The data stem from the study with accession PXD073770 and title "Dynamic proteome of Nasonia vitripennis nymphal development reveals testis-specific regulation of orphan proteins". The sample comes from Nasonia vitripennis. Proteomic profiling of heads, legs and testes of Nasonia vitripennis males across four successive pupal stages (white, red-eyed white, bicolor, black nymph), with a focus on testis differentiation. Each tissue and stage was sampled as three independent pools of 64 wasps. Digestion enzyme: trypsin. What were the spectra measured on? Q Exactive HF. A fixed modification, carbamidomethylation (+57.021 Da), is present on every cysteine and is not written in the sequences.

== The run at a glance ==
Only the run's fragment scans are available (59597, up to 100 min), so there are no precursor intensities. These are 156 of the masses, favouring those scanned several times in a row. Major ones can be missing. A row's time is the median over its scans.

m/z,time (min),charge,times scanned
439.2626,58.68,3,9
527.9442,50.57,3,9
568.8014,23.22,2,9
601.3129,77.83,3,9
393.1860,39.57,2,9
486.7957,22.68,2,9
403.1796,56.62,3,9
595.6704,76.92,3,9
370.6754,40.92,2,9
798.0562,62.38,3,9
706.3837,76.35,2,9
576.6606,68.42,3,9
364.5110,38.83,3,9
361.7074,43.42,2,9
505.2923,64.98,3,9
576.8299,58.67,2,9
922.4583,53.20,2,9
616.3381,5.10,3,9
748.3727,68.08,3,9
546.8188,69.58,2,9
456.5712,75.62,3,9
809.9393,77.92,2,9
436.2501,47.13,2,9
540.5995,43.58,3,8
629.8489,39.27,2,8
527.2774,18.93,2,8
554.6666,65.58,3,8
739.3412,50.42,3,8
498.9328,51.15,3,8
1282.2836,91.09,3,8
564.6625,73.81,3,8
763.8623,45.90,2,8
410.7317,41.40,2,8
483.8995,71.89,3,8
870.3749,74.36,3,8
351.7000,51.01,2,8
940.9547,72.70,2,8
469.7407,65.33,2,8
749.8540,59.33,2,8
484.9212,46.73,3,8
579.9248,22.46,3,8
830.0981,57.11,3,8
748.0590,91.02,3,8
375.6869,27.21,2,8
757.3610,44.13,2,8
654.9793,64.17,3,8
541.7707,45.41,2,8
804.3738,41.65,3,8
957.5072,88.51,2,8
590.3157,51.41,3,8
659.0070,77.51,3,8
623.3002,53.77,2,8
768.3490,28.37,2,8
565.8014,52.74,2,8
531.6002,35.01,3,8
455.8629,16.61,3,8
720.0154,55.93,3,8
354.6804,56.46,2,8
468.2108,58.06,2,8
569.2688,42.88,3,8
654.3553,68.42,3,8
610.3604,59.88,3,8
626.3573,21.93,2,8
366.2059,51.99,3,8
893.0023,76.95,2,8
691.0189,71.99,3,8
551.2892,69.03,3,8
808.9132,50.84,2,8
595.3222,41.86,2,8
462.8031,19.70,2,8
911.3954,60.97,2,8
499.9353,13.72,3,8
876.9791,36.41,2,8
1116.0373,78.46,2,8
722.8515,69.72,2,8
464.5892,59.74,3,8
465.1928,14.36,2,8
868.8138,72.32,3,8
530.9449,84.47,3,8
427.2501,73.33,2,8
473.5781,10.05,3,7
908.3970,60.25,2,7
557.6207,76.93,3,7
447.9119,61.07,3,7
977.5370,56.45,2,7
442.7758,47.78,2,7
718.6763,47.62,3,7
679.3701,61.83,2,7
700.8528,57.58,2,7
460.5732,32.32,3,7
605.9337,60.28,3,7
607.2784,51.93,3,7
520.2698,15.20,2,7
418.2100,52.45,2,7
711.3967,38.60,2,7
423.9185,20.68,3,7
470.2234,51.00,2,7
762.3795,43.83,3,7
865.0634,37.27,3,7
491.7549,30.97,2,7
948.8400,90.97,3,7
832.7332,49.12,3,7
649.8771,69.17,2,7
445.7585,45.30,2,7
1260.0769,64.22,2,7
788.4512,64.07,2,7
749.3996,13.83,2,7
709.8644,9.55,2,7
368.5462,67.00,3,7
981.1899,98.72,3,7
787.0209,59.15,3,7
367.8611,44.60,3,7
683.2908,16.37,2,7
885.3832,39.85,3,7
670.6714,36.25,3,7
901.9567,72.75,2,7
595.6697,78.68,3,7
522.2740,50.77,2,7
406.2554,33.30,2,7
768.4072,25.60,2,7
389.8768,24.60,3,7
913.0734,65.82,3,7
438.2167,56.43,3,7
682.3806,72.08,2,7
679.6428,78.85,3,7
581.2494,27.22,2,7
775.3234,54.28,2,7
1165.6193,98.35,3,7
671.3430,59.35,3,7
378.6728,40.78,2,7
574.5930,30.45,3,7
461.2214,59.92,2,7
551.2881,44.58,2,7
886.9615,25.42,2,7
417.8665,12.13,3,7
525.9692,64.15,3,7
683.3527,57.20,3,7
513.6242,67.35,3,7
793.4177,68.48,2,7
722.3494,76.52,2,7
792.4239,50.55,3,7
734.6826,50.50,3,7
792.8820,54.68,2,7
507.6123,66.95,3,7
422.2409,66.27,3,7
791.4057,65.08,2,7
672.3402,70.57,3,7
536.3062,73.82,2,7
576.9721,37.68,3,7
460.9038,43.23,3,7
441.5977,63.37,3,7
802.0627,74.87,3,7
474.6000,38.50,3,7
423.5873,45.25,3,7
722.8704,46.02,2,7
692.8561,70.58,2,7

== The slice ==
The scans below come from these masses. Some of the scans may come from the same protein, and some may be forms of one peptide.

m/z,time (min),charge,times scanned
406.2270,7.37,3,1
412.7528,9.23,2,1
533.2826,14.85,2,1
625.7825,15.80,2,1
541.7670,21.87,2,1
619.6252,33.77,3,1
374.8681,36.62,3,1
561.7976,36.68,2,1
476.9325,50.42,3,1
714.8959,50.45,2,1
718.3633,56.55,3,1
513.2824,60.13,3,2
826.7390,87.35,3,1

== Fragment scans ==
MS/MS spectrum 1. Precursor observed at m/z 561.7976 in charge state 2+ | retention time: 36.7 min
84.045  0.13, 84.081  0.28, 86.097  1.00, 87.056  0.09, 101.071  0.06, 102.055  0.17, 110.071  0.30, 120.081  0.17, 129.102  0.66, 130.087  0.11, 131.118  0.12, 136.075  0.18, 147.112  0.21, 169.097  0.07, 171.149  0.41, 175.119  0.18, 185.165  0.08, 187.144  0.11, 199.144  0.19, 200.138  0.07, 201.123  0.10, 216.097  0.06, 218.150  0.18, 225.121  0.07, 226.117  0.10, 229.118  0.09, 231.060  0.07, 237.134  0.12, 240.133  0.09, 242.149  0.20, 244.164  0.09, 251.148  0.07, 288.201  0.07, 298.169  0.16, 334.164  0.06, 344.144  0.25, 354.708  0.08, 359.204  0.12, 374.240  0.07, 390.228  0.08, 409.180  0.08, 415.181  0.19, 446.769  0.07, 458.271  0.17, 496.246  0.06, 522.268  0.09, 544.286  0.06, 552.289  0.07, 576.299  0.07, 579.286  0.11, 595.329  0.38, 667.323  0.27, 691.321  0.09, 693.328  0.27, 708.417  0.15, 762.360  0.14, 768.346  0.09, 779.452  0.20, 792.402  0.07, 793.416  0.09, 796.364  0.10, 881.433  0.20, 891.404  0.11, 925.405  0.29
Annotation: 175.119 y1 +R | 359.204 y3 +SP | 458.271 y4 +V | 595.329 y5 +H | 298.169 y5 2+ | 708.417 y6 +I | 354.708 y6 2+ | 779.452 y7 +A | 390.228 y7 2+ | 446.769 y8 2+ +I | 231.060 b2 +DD | 344.144 b3 +I | 415.181 b4 +A | 86.097 imm L/I | 110.071 imm H
Hits: {"DDIAIHVSPR": "99%"}
Apparently also in the isolation window: HVGDLGNVEADSDGVAK, charge 3, m/z 561.60; its peaks: 147.112 y1 | 218.150 y2 | 237.134 b2 | 374.240 y4 | 409.180 b4 | 522.268 b5 | 576.299 y6 | 579.286 b6 | 691.321 y7 | 693.328 b7 | 762.360 y8 | 792.402 b8 | 891.404 y9

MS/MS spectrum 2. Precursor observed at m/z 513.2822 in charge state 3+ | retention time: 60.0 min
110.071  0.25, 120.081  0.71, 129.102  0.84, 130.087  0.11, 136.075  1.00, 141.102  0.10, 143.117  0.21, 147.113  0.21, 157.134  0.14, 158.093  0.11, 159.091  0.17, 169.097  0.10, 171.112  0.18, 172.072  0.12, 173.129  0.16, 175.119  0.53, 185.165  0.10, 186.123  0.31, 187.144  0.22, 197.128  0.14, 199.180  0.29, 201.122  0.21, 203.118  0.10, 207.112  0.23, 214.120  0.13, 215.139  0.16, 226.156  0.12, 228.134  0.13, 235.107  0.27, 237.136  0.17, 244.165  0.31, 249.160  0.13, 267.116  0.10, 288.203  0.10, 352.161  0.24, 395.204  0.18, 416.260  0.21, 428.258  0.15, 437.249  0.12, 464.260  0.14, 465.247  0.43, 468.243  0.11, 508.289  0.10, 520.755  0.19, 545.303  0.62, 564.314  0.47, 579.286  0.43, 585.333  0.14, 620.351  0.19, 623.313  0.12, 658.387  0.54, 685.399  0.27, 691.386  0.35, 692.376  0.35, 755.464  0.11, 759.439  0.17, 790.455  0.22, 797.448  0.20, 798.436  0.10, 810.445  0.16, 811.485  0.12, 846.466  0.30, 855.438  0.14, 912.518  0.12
Annotation: 175.119 y1 +R | 288.203 y2 +I | 416.260 y3 +Q | 545.303 y4 +E | 658.387 y5 +L | 759.439 y6 +T | 846.466 y7 +S | 237.136 b2 +VH | 352.161 b3 +D | 465.247 b4 +L | 564.314 b5 +V | 692.376 b6 +Q | 158.093 y1-NH3 | 585.333 y10-NH3 2+ | 437.249 a4 | 110.071 imm H
Hits: {"VHDLVQSTLEQIR": "99%"}

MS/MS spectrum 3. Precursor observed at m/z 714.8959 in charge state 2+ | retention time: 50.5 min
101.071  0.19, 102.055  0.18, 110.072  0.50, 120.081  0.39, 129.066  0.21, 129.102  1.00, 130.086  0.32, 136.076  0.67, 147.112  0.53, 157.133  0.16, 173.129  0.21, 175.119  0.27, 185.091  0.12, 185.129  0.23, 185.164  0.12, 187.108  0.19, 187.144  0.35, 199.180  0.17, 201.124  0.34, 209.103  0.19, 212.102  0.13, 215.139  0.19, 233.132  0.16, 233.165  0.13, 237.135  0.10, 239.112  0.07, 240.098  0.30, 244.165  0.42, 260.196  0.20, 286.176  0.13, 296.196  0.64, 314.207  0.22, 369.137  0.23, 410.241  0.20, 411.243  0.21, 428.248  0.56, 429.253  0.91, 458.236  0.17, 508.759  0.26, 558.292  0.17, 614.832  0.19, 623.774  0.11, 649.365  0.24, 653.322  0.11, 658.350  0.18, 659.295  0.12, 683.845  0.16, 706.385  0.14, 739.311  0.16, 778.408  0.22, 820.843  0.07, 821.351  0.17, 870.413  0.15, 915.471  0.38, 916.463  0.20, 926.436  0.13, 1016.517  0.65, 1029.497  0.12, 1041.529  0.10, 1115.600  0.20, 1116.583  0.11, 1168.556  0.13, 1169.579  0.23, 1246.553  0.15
Annotation: 147.112 y1 +K | 260.196 y2 +I | 649.365 y5 +FNQ | 778.408 y6 +E | 915.471 y7 +H | 458.236 y7 2+ | 1016.517 y8 +T | 508.759 y8 2+ | 1115.600 y9 +V | 558.292 y9 2+ | 614.832 y10 2+ +L | 658.350 y11 2+ +S | 201.124 b2 +LS | 314.207 b3 +L | 1041.529 b9 | 1169.579 b10 +Q | 129.102 y1-H2O | 130.086 y1-NH3 | 296.196 b3-H2O | 173.129 a2 | 706.385 p-NH3 2+ | 239.112 int(TH) | 101.071 imm Q | 102.055 imm E | 110.072 imm H | 120.081 imm F
Hits: {"LSLVTHEFNQIK": "99%"}

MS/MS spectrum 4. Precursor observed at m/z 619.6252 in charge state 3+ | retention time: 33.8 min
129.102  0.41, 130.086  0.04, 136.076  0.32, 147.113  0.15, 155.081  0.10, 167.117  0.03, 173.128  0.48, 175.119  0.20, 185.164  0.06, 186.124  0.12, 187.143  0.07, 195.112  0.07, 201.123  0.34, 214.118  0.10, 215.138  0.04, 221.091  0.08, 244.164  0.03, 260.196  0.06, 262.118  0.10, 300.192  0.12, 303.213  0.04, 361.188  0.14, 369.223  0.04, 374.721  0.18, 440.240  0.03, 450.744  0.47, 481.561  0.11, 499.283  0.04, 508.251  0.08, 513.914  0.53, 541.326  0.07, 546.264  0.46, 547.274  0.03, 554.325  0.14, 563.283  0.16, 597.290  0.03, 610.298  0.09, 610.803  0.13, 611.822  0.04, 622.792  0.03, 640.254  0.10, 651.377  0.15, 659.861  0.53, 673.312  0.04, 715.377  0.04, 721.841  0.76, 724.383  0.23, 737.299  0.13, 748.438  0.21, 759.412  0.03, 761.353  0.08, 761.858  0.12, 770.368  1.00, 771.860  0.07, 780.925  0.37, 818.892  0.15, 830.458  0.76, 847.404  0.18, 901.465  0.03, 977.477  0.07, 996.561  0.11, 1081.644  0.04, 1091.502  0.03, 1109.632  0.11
Annotation: 175.119 y1 +R | 369.223 y3 +PP | 450.744 y7 2+ | 508.251 y8 2+ +D | 622.792 y10 2+ +ND | 673.312 y11 2+ +T | 721.841 y12 2+ +P | 770.368 y13 2+ +P | 513.914 y13 3+ | 818.892 y14 2+ +P | 546.264 y14 3+ | 847.404 y15 2+ +G | 221.091 b2 +YG | 761.353 y13-H2O 2+ | 761.858 y13-NH3 2+ | 640.254 int(PPTNDD) | 136.076 imm Y
Hits: {"YGPPPTNDDFRNNPPR": "99%"}

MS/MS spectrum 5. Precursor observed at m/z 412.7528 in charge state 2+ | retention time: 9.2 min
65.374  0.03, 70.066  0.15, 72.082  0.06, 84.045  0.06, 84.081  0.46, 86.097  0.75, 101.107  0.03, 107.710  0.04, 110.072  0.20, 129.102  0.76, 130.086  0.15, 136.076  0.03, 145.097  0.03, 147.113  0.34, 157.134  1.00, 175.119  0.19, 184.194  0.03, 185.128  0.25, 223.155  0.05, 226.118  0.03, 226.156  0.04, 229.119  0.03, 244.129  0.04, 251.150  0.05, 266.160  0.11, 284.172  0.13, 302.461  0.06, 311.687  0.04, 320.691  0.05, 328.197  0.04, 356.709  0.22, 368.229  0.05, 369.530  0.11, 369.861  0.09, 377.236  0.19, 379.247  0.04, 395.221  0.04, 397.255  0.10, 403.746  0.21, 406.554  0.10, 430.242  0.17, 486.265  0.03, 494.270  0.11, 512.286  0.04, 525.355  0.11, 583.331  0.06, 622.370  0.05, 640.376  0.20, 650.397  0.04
Annotation: 147.113 y1 +K | 284.172 y2 +H | 397.255 y3 +L | 525.355 y4 +K | 640.376 y5 +D | 320.691 y5 2+ | 377.236 y6 2+ +L | 185.128 b2 +AL | 129.102 y1-H2O | 130.086 y1-NH3 | 266.160 y2-H2O | 379.247 y3-H2O | 622.370 y5-H2O | 311.687 y5-H2O 2+ | 368.229 y6-H2O 2+ | 157.134 a2 | 403.746 p-H2O 2+ | 223.155 int(LH-CO) | 229.119 int(LD) | 244.129 int(DK) | 251.150 int(LH) | 494.270 int(DKLH) | 84.081 imm K-NH3 | 86.097 imm L/I | 101.107 imm K | 110.072 imm H
Hits: {"ALDKLHK": "99%"}

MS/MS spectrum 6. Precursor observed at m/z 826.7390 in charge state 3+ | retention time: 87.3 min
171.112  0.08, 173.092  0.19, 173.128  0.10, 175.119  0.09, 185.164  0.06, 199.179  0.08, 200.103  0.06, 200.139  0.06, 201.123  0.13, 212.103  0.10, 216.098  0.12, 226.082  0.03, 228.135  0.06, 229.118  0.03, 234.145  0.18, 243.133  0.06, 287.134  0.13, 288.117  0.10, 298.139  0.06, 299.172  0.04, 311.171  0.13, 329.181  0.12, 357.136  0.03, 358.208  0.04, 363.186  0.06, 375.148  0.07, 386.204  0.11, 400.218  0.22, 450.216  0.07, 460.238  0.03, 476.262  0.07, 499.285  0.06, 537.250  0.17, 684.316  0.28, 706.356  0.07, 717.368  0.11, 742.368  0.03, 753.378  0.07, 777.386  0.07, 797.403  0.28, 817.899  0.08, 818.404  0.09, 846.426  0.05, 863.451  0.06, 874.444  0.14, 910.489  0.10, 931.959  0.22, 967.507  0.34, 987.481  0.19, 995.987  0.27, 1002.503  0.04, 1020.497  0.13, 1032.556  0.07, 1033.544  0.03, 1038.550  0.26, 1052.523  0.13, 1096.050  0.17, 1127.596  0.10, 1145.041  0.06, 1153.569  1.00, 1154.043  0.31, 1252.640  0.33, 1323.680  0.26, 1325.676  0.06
Annotation: 234.145 y2 +SK | 363.186 y3 +E | 476.262 y4 +I | 706.356 y6 +TE | 777.386 y7 +A | 1020.497 y9 +GW | 753.378 y13 2+ | 817.899 y14 2+ +E | 874.444 y15 2+ +L | 931.959 y16 2+ +D | 995.987 y17 2+ +Q | 1052.523 y18 2+ +L | 1096.050 y19 2+ +S | 1153.569 y20 2+ +D | 173.092 b2 +TA | 288.117 b3 +D | 375.148 b4 +S | 1002.503 y9-H2O | 987.481 y17-NH3 2+ | 1145.041 y20-NH3 2+ | 357.136 b4-H2O | 818.404 y14 2+ 13C
Hits: {"TADSLQDLESRLEGWATEIESK": "99%"}
Apparently also in the isolation window: ISQAVDAGIIFSTDSK, charge 2, m/z 826.43; its peaks: 201.123 b2 | 329.181 b3 | 400.218 b4 | 450.216 y4 | 499.285 b5 | 537.250 y5 | 684.316 y6 | 742.368 b8 | 797.403 y7 | 910.489 y8 | 967.507 y9 | 1252.640 y12 | 1323.680 y13

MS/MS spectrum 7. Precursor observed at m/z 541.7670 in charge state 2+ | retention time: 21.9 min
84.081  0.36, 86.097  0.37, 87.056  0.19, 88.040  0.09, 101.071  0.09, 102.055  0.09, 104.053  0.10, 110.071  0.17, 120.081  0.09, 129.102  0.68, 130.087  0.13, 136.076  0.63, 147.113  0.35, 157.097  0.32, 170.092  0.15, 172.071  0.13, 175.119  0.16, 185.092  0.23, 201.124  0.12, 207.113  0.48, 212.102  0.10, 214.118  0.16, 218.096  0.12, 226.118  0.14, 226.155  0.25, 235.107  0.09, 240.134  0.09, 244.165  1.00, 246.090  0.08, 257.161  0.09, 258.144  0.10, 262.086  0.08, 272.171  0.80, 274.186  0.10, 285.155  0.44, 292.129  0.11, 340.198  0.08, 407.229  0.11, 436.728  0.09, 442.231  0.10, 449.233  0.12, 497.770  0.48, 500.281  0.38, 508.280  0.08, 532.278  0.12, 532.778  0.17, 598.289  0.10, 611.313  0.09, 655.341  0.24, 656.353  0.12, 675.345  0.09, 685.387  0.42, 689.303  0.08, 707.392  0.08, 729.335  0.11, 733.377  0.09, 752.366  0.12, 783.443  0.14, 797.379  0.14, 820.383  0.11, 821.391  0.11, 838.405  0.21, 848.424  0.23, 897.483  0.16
Annotation: 147.113 y1 +K | 500.281 y5 | 848.424 y8 +GYQ | 235.107 b2 +AY | 292.129 b3 +G | 129.102 y1-H2O | 130.087 y1-NH3 | 257.161 y2-H2O | 258.144 y2-NH3 | 611.313 y6-NH3 | 207.113 a2 | 84.081 imm K-NH3 | 101.071 imm Q | 136.076 imm Y
Hits: {"AYGYQPGAQK": "90%"}

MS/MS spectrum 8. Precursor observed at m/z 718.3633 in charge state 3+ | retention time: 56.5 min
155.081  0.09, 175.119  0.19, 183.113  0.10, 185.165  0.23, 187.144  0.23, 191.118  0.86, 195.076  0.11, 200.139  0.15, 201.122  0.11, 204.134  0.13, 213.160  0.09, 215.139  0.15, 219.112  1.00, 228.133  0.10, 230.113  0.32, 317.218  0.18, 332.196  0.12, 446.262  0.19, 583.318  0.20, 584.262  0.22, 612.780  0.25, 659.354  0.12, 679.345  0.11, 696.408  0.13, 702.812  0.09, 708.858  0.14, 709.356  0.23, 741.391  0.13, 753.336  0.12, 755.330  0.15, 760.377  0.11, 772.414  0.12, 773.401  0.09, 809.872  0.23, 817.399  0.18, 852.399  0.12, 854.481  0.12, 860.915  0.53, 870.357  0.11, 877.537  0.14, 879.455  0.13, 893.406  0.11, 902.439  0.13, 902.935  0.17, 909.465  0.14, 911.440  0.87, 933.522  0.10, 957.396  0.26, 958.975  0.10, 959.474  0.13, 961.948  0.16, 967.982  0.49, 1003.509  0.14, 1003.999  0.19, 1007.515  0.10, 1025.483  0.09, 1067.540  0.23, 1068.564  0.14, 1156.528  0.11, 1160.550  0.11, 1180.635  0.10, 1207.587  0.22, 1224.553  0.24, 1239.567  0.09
Annotation: 204.134 y2 +GK | 317.218 y3 +L | 446.262 y4 +E | 583.318 y5 +H | 696.408 y6 +L | 1067.540 y9 +NQE | 1180.635 y10 +I | 659.354 y11 2+ +H | 760.377 y13 2+ +SD | 817.399 y14 2+ +N | 860.915 y15 2+ +S | 911.440 y16 2+ +T | 967.982 y17 2+ +L | 1003.509 y18 2+ +A | 219.112 b2 +FA | 332.196 b3 +L | 852.399 y15-NH3 2+ | 902.439 y16-H2O 2+ | 902.935 y16-NH3 2+ | 958.975 y17-H2O 2+ | 959.474 y17-NH3 2+ | 191.118 a2 | 187.144 int(LT-CO) | 200.139 int(IN-CO) | 215.139 int(LT) | 228.133 int(IN)
Hits: {"FALTSNSDHINQELHELGK": "90%"}

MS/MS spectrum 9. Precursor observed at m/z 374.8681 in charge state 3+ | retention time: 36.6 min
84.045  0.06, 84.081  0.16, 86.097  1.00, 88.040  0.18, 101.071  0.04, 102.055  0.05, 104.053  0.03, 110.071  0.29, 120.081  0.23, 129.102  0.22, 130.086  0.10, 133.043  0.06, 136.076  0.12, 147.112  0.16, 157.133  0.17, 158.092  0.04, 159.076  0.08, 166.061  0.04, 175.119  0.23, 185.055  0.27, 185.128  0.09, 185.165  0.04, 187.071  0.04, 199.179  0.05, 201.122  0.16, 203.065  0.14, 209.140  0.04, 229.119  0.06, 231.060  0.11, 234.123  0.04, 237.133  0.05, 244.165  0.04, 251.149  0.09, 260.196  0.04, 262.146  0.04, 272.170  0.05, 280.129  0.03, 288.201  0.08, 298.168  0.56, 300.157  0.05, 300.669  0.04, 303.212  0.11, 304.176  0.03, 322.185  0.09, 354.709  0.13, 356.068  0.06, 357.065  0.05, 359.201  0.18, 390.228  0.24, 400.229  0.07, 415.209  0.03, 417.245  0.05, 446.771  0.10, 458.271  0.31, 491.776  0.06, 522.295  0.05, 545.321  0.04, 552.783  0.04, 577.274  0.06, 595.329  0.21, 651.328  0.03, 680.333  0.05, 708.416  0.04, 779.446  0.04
Same neutral mass as scan 1, in a different charge state and at about the same time. Shared peaks include that scan's y4, y5, y5 2+, y6, y6 2+, y7, y7 2+ and y8 2+.
Annotation: 175.119 y1 +R | 272.170 y2 +P | 359.201 y3 +S | 458.271 y4 +V | 595.329 y5 +H | 298.168 y5 2+ | 708.416 y6 +I | 354.709 y6 2+ | 779.446 y7 +A | 390.228 y7 2+ | 446.771 y8 2+ +I | 231.060 b2 +DD | 158.092 y1-NH3 | 88.040 a1 | 203.065 a2 | 157.133 int(IA-CO) | 185.128 int(IA) | 201.122 int(DI-CO) | 209.140 int(HV-CO) | 229.119 int(DI) | 237.133 int(HV) | 251.149 int(IH) | 300.157 int(DIA) | 322.185 int(AIH) | 86.097 imm L/I | 110.071 imm H
Hits: {"DDIAIHVSPR": "99%"}

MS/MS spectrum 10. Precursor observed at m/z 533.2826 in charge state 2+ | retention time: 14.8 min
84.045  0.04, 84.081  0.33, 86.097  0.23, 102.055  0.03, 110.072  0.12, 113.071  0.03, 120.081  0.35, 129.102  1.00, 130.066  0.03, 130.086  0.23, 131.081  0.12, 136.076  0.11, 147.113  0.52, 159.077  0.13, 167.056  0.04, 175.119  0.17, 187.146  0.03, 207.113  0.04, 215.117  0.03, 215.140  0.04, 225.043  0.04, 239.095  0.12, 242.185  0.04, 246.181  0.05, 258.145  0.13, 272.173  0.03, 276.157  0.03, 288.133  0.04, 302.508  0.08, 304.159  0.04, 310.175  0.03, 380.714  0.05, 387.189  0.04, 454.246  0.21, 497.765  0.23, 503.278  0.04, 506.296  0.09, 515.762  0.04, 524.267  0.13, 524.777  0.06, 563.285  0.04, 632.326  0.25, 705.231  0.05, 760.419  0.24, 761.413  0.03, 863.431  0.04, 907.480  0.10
Annotation: 147.113 y1 +K | 276.157 y2 +E | 503.278 y4 +VQ | 632.326 y5 +E | 760.419 y6 +K | 380.714 y6 2+ | 907.480 y7 +F | 454.246 y7 2+ | 497.765 y8 2+ +S | 159.077 b2 +AS | 563.285 b5 +FKE | 129.102 y1-H2O | 130.086 y1-NH3 | 258.145 y2-H2O | 387.189 y3-NH3 | 288.133 b3-H2O | 131.081 a2 | 84.045 imm E-H2O | 84.081 imm K-NH3 | 102.055 imm E | 120.081 imm F
Hits: {"ASFKEVQEK": "99%"}

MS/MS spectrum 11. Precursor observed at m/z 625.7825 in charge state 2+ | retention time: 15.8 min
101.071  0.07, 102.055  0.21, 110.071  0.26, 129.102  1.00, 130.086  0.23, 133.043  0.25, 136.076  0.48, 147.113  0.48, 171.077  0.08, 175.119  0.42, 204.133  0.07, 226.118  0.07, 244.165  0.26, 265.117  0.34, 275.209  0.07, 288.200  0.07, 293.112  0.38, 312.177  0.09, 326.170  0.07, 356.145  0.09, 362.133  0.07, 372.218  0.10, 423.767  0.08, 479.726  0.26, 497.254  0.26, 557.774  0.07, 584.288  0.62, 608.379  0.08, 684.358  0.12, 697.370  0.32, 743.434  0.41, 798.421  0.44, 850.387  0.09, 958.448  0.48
Annotation: 175.119 y1 +R | 312.177 y2 +H | 497.254 y4 +GQ | 584.288 y5 +S | 697.370 y6 +L | 798.421 y7 +T | 958.448 y8 +C | 479.726 y8 2+ | 293.112 b2 +YE | 265.117 a2 | 101.071 imm Q | 102.055 imm E | 110.071 imm H | 133.043 imm C(cam) | 136.076 imm Y
Hits: {"YECTLSGQHR": "99%"}

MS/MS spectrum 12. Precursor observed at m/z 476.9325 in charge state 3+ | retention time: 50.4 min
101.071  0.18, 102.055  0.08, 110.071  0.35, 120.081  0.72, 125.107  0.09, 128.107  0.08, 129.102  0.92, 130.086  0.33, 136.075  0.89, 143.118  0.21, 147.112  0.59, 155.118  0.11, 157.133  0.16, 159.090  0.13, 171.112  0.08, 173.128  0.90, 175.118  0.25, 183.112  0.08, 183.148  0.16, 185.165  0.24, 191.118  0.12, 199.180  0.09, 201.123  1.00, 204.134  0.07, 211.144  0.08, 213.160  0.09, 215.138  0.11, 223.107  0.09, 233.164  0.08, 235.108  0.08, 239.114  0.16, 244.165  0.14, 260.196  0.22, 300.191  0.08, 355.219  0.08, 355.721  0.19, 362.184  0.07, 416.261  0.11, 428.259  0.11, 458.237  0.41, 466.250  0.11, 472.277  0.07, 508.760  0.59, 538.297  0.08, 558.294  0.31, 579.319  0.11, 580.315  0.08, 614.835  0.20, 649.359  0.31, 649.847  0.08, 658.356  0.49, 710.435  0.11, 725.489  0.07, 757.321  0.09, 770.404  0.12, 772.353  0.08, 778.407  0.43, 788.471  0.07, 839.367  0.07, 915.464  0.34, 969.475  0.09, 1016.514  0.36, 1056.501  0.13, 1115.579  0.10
The same neutral mass as scan 3, at another charge and at about the same time. Recurring here: that scan's y7, y7 2+, y8, y8 2+, y9, y9 2+, y10 2+ and y11 2+.
Annotation: 147.112 y1 +K | 260.196 y2 +I | 649.359 y5 +FNQ | 778.407 y6 +E | 915.464 y7 +H | 458.237 y7 2+ | 1016.514 y8 +T | 508.760 y8 2+ | 1115.579 y9 +V | 558.294 y9 2+ | 614.835 y10 2+ +L | 658.356 y11 2+ +S | 201.123 b2 +LS | 129.102 y1-H2O | 130.086 y1-NH3 | 183.112 b2-H2O | 173.128 a2 | 185.165 int(LV-CO) | 213.160 int(LV) | 239.114 int(TH) | 300.191 int(SLV) | 101.071 imm Q | 102.055 imm E | 110.071 imm H | 120.081 imm F
Hits: {"LSLVTHEFNQIK": "99%"}

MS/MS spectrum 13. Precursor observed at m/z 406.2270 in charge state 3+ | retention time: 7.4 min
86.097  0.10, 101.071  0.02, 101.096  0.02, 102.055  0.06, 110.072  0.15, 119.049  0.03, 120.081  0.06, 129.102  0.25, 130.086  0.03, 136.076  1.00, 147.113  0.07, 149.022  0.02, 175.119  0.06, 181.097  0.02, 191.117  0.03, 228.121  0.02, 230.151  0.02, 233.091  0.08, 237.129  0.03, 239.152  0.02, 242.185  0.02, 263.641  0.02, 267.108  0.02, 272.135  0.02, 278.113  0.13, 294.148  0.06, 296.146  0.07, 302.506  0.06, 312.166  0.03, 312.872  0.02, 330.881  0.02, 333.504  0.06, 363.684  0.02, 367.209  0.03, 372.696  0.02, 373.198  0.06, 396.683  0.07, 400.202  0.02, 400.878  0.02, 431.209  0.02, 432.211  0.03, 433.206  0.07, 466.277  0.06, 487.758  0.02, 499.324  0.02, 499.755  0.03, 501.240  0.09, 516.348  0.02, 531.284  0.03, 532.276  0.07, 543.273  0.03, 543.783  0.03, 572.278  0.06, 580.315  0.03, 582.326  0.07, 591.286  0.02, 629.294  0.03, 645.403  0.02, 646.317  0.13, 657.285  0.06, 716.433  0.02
Annotation: 147.113 y1 +K | 516.348 y4 +QLK | 645.403 y5 +E | 716.433 y6 +A | 272.135 b2 +DR | 400.202 b3 +Q | 501.240 b4 +T | 572.278 b5 +A | 129.102 y1-H2O | 130.086 y1-NH3 | 499.324 y4-NH3 | 86.097 imm L/I | 101.071 imm Q | 102.055 imm E
Hits: {"DRQTAEQLKK": "90%"}

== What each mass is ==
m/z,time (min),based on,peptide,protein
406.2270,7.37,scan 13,DRQTAEQLKK,Paramyosin (A0A7M7HDN5)
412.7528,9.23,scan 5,ALDKLHK,Paramyosin (A0A7M7HDN5)
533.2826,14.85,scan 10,ASFKEVQEK,Paramyosin (A0A7M7HDN5)
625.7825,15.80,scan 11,YECTLSGQHR,Paramyosin (A0A7M7HDN5)
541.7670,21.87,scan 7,AYGYQPGAQK,Galectin (A0A7M7M7W6)
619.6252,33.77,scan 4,YGPPPTNDDFRNNPPR,Galectin (A0A7M7M7W6)
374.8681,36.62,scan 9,DDIAIHVSPR,Galectin (A0A7M7M7W6)
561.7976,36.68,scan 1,DDIAIHVSPR,Galectin (A0A7M7M7W6)
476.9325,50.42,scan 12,LSLVTHEFNQIK,Paramyosin (A0A7M7HDN5)
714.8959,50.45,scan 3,LSLVTHEFNQIK,Paramyosin (A0A7M7HDN5)
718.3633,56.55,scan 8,FALTSNSDHINQELHELGK,Paramyosin (A0A7M7HDN5)
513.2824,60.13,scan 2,VHDLVQSTLEQIR,Paramyosin (A0A7M7HDN5)
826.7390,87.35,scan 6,TADSLQDLESRLEGWATEIESK,Paramyosin (A0A7M7HDN5)

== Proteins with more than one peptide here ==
- Scans 1, 4, 7 and 9: 3 peptides of Galectin (100118196, A0A7M7M7W6). These scans cover residues 54-63 and 187-212 of its 483 residues.
- Scans 2, 3, 5, 6, 8, 10, 11, 12 and 13: 8 peptides of Paramyosin (A0A7M7HDN5). These scans cover residues 64-73, 120-141, 228-237, 250-262, 319-337, 431-437, 478-489 and 501-509 of its 535 residues.